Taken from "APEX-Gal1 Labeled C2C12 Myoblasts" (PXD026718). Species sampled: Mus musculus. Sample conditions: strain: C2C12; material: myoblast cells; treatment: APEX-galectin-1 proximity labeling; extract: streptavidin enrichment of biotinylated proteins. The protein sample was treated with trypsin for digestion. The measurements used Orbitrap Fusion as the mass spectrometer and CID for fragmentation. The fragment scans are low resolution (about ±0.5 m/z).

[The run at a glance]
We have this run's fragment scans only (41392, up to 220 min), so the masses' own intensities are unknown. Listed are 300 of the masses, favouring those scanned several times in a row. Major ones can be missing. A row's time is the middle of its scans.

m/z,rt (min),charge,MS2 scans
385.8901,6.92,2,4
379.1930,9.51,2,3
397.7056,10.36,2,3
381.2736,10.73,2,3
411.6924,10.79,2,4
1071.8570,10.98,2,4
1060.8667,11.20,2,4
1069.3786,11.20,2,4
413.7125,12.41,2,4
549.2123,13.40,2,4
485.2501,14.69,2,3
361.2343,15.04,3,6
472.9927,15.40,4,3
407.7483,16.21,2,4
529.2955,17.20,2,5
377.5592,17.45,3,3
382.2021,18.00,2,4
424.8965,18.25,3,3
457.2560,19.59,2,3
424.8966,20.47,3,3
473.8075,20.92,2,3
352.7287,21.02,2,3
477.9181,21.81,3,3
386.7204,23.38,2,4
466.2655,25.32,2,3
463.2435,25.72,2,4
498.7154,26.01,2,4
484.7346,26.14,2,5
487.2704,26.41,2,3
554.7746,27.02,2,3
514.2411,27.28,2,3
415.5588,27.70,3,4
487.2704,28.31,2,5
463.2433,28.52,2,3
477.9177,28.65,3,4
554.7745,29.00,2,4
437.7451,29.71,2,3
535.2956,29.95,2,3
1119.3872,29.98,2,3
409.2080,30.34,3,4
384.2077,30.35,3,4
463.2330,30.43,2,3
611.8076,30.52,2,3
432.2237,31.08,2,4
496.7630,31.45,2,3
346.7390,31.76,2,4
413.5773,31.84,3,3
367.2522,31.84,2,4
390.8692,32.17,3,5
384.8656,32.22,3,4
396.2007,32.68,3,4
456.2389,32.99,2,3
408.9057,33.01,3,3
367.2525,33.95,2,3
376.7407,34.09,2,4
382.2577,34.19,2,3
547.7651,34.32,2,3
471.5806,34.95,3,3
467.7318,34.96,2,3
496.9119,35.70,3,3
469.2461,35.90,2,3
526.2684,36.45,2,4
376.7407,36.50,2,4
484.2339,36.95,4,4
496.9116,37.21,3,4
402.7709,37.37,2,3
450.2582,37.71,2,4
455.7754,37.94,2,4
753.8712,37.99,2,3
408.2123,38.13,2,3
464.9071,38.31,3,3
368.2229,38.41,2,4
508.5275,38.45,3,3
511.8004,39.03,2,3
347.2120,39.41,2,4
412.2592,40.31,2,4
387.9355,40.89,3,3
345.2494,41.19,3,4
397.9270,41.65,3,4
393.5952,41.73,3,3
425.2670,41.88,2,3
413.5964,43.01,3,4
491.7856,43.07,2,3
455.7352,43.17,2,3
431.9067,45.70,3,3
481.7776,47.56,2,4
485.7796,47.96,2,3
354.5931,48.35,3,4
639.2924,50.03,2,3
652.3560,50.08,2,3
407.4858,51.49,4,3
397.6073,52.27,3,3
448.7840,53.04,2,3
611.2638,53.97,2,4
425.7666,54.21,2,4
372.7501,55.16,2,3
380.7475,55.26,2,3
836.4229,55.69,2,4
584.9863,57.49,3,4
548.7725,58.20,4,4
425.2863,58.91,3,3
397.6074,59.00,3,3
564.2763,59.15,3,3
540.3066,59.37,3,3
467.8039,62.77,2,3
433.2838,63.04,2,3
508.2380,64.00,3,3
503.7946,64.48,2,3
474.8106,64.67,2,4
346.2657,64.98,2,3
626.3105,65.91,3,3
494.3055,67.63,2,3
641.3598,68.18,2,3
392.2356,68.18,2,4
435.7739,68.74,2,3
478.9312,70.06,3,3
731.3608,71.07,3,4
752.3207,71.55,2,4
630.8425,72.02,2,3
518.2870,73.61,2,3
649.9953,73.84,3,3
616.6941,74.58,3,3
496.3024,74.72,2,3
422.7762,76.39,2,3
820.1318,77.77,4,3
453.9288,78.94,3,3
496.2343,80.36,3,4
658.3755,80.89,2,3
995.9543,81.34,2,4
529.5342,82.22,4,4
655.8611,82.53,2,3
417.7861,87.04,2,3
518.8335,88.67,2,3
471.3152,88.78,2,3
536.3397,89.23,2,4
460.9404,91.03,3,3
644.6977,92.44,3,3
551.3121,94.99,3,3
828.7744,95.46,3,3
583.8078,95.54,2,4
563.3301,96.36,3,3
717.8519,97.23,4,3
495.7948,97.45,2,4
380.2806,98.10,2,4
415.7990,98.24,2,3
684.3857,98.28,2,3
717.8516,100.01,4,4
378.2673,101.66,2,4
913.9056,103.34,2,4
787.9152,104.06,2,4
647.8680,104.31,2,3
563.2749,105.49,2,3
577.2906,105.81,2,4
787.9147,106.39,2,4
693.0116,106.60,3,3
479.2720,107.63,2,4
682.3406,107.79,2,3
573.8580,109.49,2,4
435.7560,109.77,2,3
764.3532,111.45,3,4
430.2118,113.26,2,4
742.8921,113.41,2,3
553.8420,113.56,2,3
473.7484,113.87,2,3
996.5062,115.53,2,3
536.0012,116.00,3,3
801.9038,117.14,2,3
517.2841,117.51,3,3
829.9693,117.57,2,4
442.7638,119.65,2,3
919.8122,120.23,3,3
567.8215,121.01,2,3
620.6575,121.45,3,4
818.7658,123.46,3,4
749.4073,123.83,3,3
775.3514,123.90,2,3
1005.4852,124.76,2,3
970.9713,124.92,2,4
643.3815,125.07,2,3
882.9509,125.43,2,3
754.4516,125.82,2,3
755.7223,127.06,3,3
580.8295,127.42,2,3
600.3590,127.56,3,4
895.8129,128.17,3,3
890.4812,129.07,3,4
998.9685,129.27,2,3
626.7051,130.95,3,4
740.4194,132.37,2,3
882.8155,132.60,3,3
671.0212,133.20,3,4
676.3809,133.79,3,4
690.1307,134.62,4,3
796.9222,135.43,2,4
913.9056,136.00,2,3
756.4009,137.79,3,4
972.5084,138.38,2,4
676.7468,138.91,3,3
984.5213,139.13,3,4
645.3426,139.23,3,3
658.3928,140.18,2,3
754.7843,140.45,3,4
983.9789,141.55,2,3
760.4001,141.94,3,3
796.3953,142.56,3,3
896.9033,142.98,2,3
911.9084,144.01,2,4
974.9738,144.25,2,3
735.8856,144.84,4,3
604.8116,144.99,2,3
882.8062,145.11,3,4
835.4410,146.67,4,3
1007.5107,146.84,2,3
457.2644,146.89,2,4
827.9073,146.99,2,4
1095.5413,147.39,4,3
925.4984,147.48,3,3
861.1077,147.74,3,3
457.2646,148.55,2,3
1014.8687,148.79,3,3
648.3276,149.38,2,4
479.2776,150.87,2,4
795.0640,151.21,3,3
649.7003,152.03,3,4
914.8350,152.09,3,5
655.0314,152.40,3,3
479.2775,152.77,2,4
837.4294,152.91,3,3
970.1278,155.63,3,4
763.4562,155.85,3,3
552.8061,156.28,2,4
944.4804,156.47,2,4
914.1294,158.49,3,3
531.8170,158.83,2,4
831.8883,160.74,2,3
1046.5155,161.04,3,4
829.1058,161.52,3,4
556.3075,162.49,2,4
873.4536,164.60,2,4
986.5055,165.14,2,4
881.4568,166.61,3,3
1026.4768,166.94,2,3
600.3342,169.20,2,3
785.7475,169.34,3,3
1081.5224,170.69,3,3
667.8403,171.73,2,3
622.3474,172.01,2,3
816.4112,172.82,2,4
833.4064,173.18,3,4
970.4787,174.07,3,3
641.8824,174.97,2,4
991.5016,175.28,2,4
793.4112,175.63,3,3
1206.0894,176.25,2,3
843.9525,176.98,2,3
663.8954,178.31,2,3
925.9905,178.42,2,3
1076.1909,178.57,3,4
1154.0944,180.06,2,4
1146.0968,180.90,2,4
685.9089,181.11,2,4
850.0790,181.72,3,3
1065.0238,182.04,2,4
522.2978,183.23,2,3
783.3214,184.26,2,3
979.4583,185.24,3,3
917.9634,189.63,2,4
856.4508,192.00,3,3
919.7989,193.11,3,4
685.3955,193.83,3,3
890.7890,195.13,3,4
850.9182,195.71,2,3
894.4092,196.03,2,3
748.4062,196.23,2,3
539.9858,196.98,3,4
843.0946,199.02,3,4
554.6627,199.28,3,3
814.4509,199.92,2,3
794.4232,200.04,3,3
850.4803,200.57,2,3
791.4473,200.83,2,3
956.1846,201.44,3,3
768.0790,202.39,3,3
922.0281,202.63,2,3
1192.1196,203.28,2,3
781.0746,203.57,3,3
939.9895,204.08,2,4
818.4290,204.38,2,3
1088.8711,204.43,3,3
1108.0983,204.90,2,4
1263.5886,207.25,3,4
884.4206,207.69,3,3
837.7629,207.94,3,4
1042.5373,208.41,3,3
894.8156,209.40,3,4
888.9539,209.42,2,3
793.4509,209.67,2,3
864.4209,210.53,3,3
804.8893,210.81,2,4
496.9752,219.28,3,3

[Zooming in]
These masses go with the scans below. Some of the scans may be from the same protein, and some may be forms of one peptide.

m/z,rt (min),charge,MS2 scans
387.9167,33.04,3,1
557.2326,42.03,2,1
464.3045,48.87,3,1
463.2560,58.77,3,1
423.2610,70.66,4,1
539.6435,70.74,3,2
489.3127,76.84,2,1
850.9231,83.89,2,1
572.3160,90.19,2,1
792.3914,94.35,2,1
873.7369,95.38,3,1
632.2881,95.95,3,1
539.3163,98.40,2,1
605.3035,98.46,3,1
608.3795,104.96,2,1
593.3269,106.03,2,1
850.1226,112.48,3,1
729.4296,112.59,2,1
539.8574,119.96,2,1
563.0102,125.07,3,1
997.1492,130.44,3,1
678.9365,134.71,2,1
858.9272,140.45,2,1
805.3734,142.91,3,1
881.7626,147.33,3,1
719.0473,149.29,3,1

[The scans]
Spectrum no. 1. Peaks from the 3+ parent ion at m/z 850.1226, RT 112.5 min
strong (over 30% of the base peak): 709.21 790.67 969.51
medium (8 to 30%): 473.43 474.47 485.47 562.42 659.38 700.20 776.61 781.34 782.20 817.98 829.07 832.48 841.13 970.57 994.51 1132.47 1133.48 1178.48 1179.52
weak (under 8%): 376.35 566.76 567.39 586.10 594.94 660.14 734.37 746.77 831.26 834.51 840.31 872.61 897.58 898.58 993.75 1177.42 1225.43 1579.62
Ion assignments:
376.35  y1
562.42  y3
709.21  y4
872.61  y5
969.51  y6
485.47  y6^2
1132.47  y7
566.76  y7^2
746.77  y10^2
782.20  y11^2
586.10  b9^2
659.38  b10^2
1579.62  b12
790.67  b12^2
994.51  b15^2
781.34  b12-18^2
700.20  b11-18^2 or b11-17^2
970.57  y6+i
1133.48  y7+i
Call: IK[+229.1629]QDSQGALM[+15.9949]VYPYFGEK[+229.1629] [99%]

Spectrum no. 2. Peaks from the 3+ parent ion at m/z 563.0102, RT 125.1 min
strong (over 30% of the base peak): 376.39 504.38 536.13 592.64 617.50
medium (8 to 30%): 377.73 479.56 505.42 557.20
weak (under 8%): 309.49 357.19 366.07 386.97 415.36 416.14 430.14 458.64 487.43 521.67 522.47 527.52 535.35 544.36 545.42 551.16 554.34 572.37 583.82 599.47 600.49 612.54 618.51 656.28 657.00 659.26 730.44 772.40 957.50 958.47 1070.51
Ion assignments:
376.39  y1
504.38  y2
617.50  y3
309.49  y3^2
730.44  y4
458.64  y6^2
572.37  b4
659.26  b5
772.40  b6
386.97  b6^2
415.36  b7^2
957.50  b8
479.56  b8^2
1070.51  b9
536.13  b9^2
592.64  b10^2
487.43  y2-17
599.47  y3-18
600.49  y3-17
377.73  b6-18^2
557.20  precursor-18^3
505.42  y2+i
618.51  y3+i
958.47  b8+i
Call: [+229.1629]-EAAASLGQILQK[+229.1629] [99%]

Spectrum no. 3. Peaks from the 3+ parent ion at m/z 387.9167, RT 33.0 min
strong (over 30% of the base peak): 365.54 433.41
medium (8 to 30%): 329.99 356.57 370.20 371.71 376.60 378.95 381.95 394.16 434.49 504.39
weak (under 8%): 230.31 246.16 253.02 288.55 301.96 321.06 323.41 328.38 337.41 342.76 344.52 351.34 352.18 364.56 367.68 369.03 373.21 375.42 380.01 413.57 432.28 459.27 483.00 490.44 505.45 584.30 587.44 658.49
Ion assignments:
376.60  y1
433.41  y2
504.39  y3
288.55  y4^2
230.31  b2^2
587.44  b4
658.49  b5
329.99  b5^2
365.54  b6^2
356.57  b6-18^2
394.16  b7^2 or y7-18^2
381.95  precursor-18^3
434.49  y2+i
505.45  y3+i
Call: K[+229.1629]TGAAAGK[+229.1629] [65%]; alternatively [+229.1629]-KTGAAAGK[+229.1629] [15%]
Positional isomers that this scan does not fully resolve.

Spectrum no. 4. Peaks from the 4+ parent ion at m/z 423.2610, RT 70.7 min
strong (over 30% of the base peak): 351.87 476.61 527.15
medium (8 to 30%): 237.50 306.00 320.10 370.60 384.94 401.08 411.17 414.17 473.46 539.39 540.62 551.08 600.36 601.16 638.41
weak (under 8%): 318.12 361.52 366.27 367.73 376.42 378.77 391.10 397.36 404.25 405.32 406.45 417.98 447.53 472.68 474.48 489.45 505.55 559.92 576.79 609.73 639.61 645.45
Ion assignments:
376.42  y1
473.46  y2
237.50  y2^2
476.61  y6^2
527.15  y7^2
351.87  y7^3
384.94  y8^3
539.39  b5
638.41  b6
320.10  b6^2
370.60  b7^2
551.08  b10-18^2
474.48  y2+i
639.61  b6+i
Call: IRPTAVTLEHVPK[+229.1629] [98%]

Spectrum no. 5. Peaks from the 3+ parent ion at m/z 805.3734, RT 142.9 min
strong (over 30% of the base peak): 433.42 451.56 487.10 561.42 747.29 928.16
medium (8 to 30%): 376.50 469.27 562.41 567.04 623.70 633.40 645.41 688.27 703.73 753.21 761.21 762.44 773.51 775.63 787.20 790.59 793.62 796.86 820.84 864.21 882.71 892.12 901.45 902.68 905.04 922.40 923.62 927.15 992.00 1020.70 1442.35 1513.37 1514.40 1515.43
Ion assignments:
376.50  y1
433.42  y2
561.42  y3
901.45  y6
451.56  y6^2
487.10  y7^2
567.04  y8^2
623.70  y9^2
703.73  y10^2
820.84  y12^2
864.21  y13^2
688.27  b6
922.40  b8
796.86  b14-18^2
747.29  y4 or y11^2
Call: EAPNFESFSC[+57.0215]LC[+57.0215]APGWQGK[+229.1629] [99%]

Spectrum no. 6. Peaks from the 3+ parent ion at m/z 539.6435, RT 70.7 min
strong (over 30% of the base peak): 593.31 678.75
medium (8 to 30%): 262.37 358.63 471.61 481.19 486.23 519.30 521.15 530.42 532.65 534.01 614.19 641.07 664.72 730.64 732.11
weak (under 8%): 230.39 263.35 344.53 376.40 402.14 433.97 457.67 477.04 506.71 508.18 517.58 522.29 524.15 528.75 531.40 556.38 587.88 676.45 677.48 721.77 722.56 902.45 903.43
Ion assignments:
262.37  y2
676.45  y5
902.45  y7
358.63  b2^2
471.61  b4^2
521.15  b5^2
614.19  b6^2
678.75  b7^2
534.01  precursor-18^3
903.43  y7+i
Call: [+229.1629]-K[+229.1629]QPEVWESR [95%]

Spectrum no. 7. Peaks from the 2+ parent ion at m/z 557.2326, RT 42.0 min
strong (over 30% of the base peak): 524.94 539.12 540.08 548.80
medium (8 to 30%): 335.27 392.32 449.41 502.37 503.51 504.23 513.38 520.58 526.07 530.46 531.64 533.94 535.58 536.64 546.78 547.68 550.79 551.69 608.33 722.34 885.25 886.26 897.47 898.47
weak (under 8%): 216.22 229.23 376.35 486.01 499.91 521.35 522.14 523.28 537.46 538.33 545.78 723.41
Ion assignments:
335.27  y2
608.33  y4
722.34  y5
885.25  y6
229.23  b2
392.32  b3
723.41  y5+i
Call: NNYNC[+57.0215]IC[+57.0215]R [99%]

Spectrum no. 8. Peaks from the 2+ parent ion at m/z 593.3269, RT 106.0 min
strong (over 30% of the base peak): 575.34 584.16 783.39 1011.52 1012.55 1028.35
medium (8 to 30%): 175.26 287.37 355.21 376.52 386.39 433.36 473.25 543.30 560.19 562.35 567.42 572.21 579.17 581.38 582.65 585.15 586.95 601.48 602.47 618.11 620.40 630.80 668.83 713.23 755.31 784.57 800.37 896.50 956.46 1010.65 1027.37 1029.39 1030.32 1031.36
Ion assignments:
713.23  y5
800.37  y6
386.39  b2
473.25  b3
620.40  b4
783.39  b5
896.50  b6
1011.52  b7
584.16  precursor-18^2
784.57  b5+i
1012.55  b7+i
Call: [+229.1629]-GVSFYLDR [99%]

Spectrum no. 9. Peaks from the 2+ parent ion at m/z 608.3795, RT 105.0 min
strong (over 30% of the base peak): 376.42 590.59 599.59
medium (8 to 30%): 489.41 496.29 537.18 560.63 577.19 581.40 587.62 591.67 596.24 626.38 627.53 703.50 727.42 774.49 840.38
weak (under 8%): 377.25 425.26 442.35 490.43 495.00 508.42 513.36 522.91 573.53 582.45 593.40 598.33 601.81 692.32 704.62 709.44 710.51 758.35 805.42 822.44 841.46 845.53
Ion assignments:
376.42  y1
489.41  y2
590.59  y3
703.50  y4
774.49  y5
845.53  y6
442.35  b4
513.36  b5
626.38  b6
727.42  b7
840.38  b8
425.26  b4-17
496.29  b5-17
709.44  b7-18
822.44  b8-18
598.33  a6
599.59  precursor-18^2
377.25  y1+i
490.43  y2+i
591.67  y3+i
704.62  y4+i
841.46  b8+i
Call: QELAALTLK[+229.1629] [99%]

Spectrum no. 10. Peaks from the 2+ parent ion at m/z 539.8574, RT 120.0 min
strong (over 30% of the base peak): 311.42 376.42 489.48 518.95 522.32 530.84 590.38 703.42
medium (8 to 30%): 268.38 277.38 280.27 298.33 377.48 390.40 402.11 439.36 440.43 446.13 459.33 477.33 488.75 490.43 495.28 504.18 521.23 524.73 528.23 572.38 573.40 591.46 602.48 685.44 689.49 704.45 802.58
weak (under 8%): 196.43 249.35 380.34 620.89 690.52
Ion assignments:
376.42  y1
489.48  y2
602.48  y3
689.49  y4
802.58  y5
402.11  y5^2
277.38  b2
390.40  b3
477.33  b4
590.38  b5
703.42  b6
459.33  b4-18
572.38  b5-18
685.44  b6-18
249.35  a2
530.84  precursor-18^2
377.48  y1+i
490.43  y2+i
573.40  b5-18+i
591.46  b5+i
690.52  y4+i
704.45  b6+i
Call: IYISLLK[+229.1629] [98%]

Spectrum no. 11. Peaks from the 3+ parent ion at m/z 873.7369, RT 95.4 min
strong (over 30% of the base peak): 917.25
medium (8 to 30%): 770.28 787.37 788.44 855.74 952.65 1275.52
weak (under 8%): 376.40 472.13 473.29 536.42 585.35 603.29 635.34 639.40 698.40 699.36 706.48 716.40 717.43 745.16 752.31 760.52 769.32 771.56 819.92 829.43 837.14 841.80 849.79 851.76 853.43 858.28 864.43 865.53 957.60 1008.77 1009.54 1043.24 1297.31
Ion assignments:
376.40  y1
536.42  y2
635.34  y3
706.48  y4
745.16  y11^2
917.25  y14^2
952.65  y15^2
716.40  b6
787.37  b7
585.35  b5-18
769.32  b7-18
770.28  b7-17
855.74  b15-18^2
Call: NC[+57.0215]QTVLAPC[+57.0215]SPNPC[+57.0215]ENAAVC[+57.0215]K[+229.1629] [99%]

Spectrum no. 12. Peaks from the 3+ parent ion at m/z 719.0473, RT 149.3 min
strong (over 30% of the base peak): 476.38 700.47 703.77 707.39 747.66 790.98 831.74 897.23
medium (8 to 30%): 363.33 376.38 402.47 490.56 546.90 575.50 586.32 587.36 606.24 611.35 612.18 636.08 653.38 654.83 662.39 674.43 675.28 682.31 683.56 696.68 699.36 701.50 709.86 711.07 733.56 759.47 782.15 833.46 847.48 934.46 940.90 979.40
Ion assignments:
363.33  y3
476.38  y4
575.50  y5
662.39  y6
733.56  y7
847.48  y9
934.46  y10
979.40  b7
611.35  b9^2
654.83  b10^2
747.66  b13^2
790.98  b14^2
897.23  b16^2
940.90  b17^2
674.43  b11-18^2
782.15  b14-18^2
831.74  b15-18^2
Call: [+229.1629]-IGMVDYALESGGASVISTR [90%]

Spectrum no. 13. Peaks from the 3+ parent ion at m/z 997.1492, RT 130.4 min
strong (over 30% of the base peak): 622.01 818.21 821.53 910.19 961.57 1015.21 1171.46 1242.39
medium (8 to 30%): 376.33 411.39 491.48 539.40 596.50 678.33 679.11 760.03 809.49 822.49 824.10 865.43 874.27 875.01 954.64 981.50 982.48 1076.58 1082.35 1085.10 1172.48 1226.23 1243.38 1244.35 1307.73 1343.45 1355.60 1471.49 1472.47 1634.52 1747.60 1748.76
Ion assignments:
376.33  y1
539.40  y2
596.50  y3
821.53  y5
411.39  y5^2
981.50  y6
491.48  y6^2
1082.35  y7
1242.39  y8
622.01  y8^2
1355.60  y9
678.33  y9^2
760.03  y10^2
824.10  y11^2
910.19  y13^2
1015.21  y15^2
961.57  b7
1171.46  b9
1471.49  b12
1634.52  b13
818.21  b13^2
874.27  b14^2
954.64  b15^2
1085.10  b17^2
1226.23  b20^2
865.43  b14-18^2
1307.73  b21^2 or y20-18^2
1343.45  b11 or y21-18^2
822.49  y5+i
982.48  y6+i
1172.48  b9+i
1243.38  y8+i
1472.47  b12+i
Call: [+229.1629]-GALC[+57.0215]DTNPLN[+0.9840]GQYIC[+57.0215]TC[+57.0215]PQGYK[+229.1629] [85%]

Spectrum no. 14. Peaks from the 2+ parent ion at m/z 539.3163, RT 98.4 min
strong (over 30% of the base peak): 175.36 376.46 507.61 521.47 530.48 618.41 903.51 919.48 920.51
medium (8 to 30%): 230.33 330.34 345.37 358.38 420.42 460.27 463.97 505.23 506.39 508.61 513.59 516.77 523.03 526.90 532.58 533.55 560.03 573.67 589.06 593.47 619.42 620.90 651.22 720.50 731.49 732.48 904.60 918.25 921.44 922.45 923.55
Ion assignments:
175.36  y1
460.27  y4
720.50  y6
358.38  b1
505.23  b2
618.41  b3
731.49  b4
903.51  b6
330.34  a1
530.48  precursor-18^2
904.60  b6+i
Call: [+229.1629]-QFLLGDR [90%]

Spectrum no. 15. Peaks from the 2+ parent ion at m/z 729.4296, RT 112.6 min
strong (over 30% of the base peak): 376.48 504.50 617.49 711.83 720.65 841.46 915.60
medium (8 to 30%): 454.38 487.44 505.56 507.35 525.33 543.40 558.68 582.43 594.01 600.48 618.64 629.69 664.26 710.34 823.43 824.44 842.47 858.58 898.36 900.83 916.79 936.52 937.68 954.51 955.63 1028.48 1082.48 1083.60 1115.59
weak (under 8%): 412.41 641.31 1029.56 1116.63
Compared with scan 2, this peptide measures about 229.16 Da lighter. Recurring here: scan 2's y1, y2 and y3. Shifted by that mass: scan 2's b6 to 543.40, b9 to 841.46.
Ion assignments:
376.48  y1
504.50  y2
617.49  y3
858.58  y5
915.60  y6
1028.48  y7
1115.59  y8
558.68  y8^2
594.01  y9^2
629.69  y10^2
543.40  b6
841.46  b9
954.51  b10
1082.48  b11
412.41  b5-18
525.33  b6-18
582.43  b7-18
710.34  b8-18
823.43  b9-18
936.52  b10-18
600.48  b7 or y3-17
720.65  precursor-18^2
505.56  y2+i
618.64  y3+i
842.47  b9+i
916.79  y6+i
937.68  b10-18+i
955.63  b10+i
1029.56  y7+i
1083.60  b11+i
1116.63  y8+i
Call: EAAASLGQILQK[+229.1629] [99%]

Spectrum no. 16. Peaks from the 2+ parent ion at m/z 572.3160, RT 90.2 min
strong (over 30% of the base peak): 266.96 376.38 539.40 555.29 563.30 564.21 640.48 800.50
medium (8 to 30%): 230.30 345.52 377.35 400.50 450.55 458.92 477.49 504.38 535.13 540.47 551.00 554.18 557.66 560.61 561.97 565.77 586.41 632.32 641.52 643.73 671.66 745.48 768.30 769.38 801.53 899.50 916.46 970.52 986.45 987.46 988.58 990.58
Ion assignments:
376.38  y1
539.40  y2
640.48  y3
769.38  y4
916.46  y5
458.92  y5^2
504.38  b4
768.30  b6
899.50  y5-17
563.30  precursor-18^2
564.21  precursor-17^2
377.35  y1+i
641.52  y3+i
Call: LNFETYK[+229.1629] [99%]

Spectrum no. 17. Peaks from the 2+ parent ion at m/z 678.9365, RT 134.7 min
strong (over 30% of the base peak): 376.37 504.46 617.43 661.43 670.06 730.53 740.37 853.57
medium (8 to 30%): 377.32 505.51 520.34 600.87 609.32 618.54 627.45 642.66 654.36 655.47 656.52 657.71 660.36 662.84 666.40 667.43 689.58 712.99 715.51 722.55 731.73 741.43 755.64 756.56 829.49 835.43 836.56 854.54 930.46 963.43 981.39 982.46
Ion assignments:
376.37  y1
504.46  y2
617.43  y3
730.53  y4
829.49  y5
930.46  y6
627.45  b6
740.37  b7
853.57  b8
609.32  b6-18
722.55  b7-18
670.06  precursor-18^2
377.32  y1+i
505.51  y2+i
618.54  y3+i
731.73  y4+i
741.43  b7+i
854.54  b8+i
Call: LAELTVLLQK[+229.1629] [99%]

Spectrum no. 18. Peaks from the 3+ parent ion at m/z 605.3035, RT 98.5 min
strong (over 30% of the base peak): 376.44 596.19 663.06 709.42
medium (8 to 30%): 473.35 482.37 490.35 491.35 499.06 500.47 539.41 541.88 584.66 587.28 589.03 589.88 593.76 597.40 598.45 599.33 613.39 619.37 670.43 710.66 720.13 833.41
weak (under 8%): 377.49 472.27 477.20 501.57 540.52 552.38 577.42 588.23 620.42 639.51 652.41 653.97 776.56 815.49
Ion assignments:
376.44  y1
490.35  y2
619.37  y3
541.88  b9^2
663.06  b11^2
473.35  y2-17
776.56  y11-18^2
653.97  b11-18^2
720.13  b12^2 or y10^2
377.49  y1+i
491.35  y2+i
620.42  y3+i
Call: DEMHAQLQELENK[+229.1629] [99%]

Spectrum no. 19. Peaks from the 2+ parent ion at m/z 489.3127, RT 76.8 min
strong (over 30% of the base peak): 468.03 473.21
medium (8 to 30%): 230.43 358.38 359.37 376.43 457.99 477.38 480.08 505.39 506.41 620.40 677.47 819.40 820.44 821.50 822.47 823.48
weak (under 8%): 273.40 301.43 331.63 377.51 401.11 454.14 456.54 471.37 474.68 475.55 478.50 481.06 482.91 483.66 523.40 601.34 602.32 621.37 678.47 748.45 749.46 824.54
Ion assignments: no assignments
Call: no confident match

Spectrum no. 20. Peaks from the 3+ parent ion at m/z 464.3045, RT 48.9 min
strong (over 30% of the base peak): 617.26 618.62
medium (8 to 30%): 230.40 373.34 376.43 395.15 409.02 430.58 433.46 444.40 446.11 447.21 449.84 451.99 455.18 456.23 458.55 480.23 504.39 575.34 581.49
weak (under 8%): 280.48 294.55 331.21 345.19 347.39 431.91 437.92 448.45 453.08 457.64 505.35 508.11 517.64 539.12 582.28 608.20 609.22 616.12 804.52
Ion assignments:
376.43  y1
433.46  y2
504.39  y3
575.34  y4
804.52  y7
294.55  b1^2
373.34  b3^2
409.02  b4^2
444.40  b5^2
480.23  b6^2
458.55  precursor-18^3
505.35  y3+i
Call: [+229.1629]-K[+229.1629]TGAAAGK[+229.1629] [99%]

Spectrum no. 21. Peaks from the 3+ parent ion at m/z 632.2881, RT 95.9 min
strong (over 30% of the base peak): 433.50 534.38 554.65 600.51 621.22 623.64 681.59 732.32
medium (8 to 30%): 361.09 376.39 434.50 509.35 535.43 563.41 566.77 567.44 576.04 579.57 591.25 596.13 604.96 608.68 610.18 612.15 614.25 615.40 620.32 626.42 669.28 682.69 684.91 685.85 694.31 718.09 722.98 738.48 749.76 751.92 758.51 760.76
Ion assignments:
376.39  y1
433.50  y2
534.38  y3
738.48  y5
563.41  y8^2
614.25  y9^2
758.51  y11^2
509.35  b4
669.28  b5
579.57  b9^2
760.76  b13^2
681.59  y4 or b11^2
434.50  y2+i
535.43  y3+i
Call: DTYEC[+57.0215]TC[+57.0215]QVGFTGK[+229.1629] [99%]

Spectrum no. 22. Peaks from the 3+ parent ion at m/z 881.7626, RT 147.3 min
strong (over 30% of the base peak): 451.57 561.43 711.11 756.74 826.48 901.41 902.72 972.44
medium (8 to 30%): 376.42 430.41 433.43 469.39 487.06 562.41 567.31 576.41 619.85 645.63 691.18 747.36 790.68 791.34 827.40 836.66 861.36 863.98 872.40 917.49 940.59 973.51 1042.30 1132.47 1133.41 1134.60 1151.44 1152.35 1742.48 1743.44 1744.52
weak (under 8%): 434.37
Against scan 5, this peptide measures about 229.17 Da heavier. The peaks in common include scan 5's y1, y2, y3, y6, y6^2, y7^2 and y13^2. Moved by the same mass: scan 5's b6 to 917.49, b8 to 1151.44.
Ion assignments:
376.42  y1
433.43  y2
561.43  y3
747.36  y4
901.41  y6
451.57  y6^2
972.44  y7
487.06  y7^2
1132.47  y8
863.98  y13^2
430.41  b2
917.49  b6
1151.44  b8
576.41  b8^2
619.85  b9^2
756.74  b11^2
836.66  b12^2
1742.48  b13
1042.30  b16^2
1133.41  b8-18
434.37  y2+i
562.41  y3+i
973.51  y7+i
1152.35  b8+i
1743.44  b13+i
Call: [+229.1629]-EAPNFESFSC[+57.0215]LC[+57.0215]APGWQGK[+229.1629] [99%]

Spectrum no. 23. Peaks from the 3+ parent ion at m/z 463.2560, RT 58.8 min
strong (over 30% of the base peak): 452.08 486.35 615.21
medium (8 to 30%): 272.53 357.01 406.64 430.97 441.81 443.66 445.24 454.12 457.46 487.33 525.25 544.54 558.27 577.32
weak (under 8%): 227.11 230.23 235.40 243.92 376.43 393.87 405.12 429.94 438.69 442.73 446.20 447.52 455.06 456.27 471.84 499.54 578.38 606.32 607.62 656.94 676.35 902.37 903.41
Against scan 6, the neutral mass is about 229.16 Da lighter. The peaks in common include that scan's y5 and y7. Shifted by that mass, divided by the ion's charge: that scan's b4^2 to 357.01, b5^2 to 406.64, b6^2 to 499.54.
Ion assignments:
577.32  y4
676.35  y5
902.37  y7
452.08  y7^2
486.35  b2
357.01  b4^2
406.64  b5^2
499.54  b6^2
607.62  b8^2
457.46  precursor-18^3
487.33  b2+i
578.38  y4+i
903.41  y7+i
Call: K[+229.1629]QPEVWESR [55%]

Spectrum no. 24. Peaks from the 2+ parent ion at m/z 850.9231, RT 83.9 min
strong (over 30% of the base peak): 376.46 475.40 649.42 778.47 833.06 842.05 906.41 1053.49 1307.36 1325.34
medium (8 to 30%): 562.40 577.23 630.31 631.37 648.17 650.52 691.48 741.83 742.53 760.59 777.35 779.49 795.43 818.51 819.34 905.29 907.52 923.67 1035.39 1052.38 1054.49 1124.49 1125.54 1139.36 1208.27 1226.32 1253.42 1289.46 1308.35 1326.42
Ion assignments:
376.46  y1
475.40  y2
562.40  y3
649.42  y4
778.47  y5
906.41  y6
1053.49  y7
1124.49  y8
691.48  y10^2
741.83  y11^2
577.23  b5
648.17  b6
795.43  b7
1052.38  b9
1139.36  b10
1226.32  b11
1325.34  b12
630.31  b6-18
777.35  b7-18
905.29  b8-18
1035.39  b9-17
842.05  precursor-18^2
650.52  y4+i
779.49  y5+i
907.52  y6+i
1054.49  y7+i
1125.54  y8+i
1326.42  b12+i
Call: SMTQEAFQESSVK[+229.1629] [99%]

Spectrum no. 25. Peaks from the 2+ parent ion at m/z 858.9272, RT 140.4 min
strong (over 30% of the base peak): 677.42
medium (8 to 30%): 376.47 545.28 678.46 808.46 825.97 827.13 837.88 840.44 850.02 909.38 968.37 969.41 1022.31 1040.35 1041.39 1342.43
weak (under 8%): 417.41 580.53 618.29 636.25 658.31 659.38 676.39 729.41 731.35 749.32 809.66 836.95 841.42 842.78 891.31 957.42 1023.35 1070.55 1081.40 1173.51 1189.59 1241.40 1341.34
Ion assignments:
376.47  y1
580.53  y3
677.42  y4
808.46  y5
968.37  y6
1081.40  y7
1241.40  y8
1342.43  y9
636.25  b6
749.32  b7
909.38  b8
1040.35  b9
1341.34  b12
618.29  b6-18
731.35  b7-18
891.31  b8-18
1022.31  b9-18
850.02  precursor-18^2
678.46  y4+i
969.41  y6+i
1023.35  b9-18+i
1041.39  b9+i
Call: IGGFTC[+57.0215]LC[+57.0215]MPGFK[+229.1629] [99%]

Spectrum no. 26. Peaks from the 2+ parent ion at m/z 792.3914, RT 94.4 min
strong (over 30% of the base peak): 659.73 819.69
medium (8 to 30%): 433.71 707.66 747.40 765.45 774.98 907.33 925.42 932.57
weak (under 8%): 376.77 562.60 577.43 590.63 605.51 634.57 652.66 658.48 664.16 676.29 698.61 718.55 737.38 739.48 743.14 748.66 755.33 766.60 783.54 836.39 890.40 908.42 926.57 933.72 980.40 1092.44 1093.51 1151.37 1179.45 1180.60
Ion assignments:
433.71  y2
562.60  y3
659.73  y4
819.69  y5
932.57  y6
707.66  y10^2
743.14  y11^2
765.45  b7
925.42  b8
747.40  b7-18
907.33  b8-18
783.54  precursor-18^2
766.60  b7+i
908.42  b8-18+i
926.57  b8+i
933.72  y6+i
Call: VASFSC[+57.0215]LC[+57.0215]PEGK[+229.1629] [99%]

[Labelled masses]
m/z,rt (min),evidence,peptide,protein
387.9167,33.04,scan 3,K[+229.1629]TGAAAGK[+229.1629] (site uncertain),H1-3
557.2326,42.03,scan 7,NNYNC[+57.0215]IC[+57.0215]R,Notch2
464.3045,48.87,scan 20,[+229.1629]-K[+229.1629]TGAAAGK[+229.1629],H1-3
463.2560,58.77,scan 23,K[+229.1629]QPEVWESR (uncertain),"Sun2, if the peptide is right"
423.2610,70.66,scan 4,IRPTAVTLEHVPK[+229.1629],Sun2
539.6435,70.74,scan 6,[+229.1629]-K[+229.1629]QPEVWESR,Sun2
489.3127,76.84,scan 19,unknown,-
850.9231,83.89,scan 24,SMTQEAFQESSVK[+229.1629],Sun2
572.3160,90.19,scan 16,LNFETYK[+229.1629],Sun1
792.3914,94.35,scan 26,VASFSC[+57.0215]LC[+57.0215]PEGK[+229.1629],Notch2
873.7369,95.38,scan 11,NC[+57.0215]QTVLAPC[+57.0215]SPNPC[+57.0215]ENAAVC[+57.0215]K[+229.1629],Notch2
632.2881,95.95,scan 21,DTYEC[+57.0215]TC[+57.0215]QVGFTGK[+229.1629],Notch2
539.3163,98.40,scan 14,[+229.1629]-QFLLGDR,Sun2
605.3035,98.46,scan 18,DEMHAQLQELENK[+229.1629],Sun2
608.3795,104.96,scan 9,QELAALTLK[+229.1629],Sun2
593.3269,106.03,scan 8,[+229.1629]-GVSFYLDR,Sun1
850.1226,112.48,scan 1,IK[+229.1629]QDSQGALM[+15.9949]VYPYFGEK[+229.1629],Notch2
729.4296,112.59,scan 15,EAAASLGQILQK[+229.1629],Sun2
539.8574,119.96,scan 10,IYISLLK[+229.1629],Ctnnd1
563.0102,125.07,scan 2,[+229.1629]-EAAASLGQILQK[+229.1629],Sun2
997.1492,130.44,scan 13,[+229.1629]-GALC[+57.0215]DTNPLN[+0.9840]GQYIC[+57.0215]TC[+57.0215]PQGYK[+229.1629],Notch2
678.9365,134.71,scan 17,LAELTVLLQK[+229.1629],Sun1
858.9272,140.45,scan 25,IGGFTC[+57.0215]LC[+57.0215]MPGFK[+229.1629],Notch2
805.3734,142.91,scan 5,EAPNFESFSC[+57.0215]LC[+57.0215]APGWQGK[+229.1629],Notch2
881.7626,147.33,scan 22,[+229.1629]-EAPNFESFSC[+57.0215]LC[+57.0215]APGWQGK[+229.1629],Notch2
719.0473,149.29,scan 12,[+229.1629]-IGMVDYALESGGASVISTR,Sun2

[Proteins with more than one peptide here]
- Scans 1, 5, 7, 11, 13, 21, 22, 25 and 26: 8 peptides of Neurogenic locus notch homolog protein 2 (Notch2, O35516). These scans cover residues 127-140, 357-368, 387-408, 475-487, 829-868, 1286-1293 and 1579-1596 of its 2473 residues.
- Scans 2, 4, 6, 9, 12, 14, 15, 18 and 24: 8 peptides of SUN domain-containing protein 2 (Sun2, Q8BJS4). These scans cover residues 270-278, 411-423, 437-445, 477-483, 493-505, 520-531, 558-576 and 633-645 of its 731 residues. Scan 23 may belong here too.
- Scans 8, 16 and 17: 3 peptides of SUN domain-containing protein 1 (Sun1, Q9D666). These scans cover residues 222-229, 256-262 and 508-517 of its 913 residues.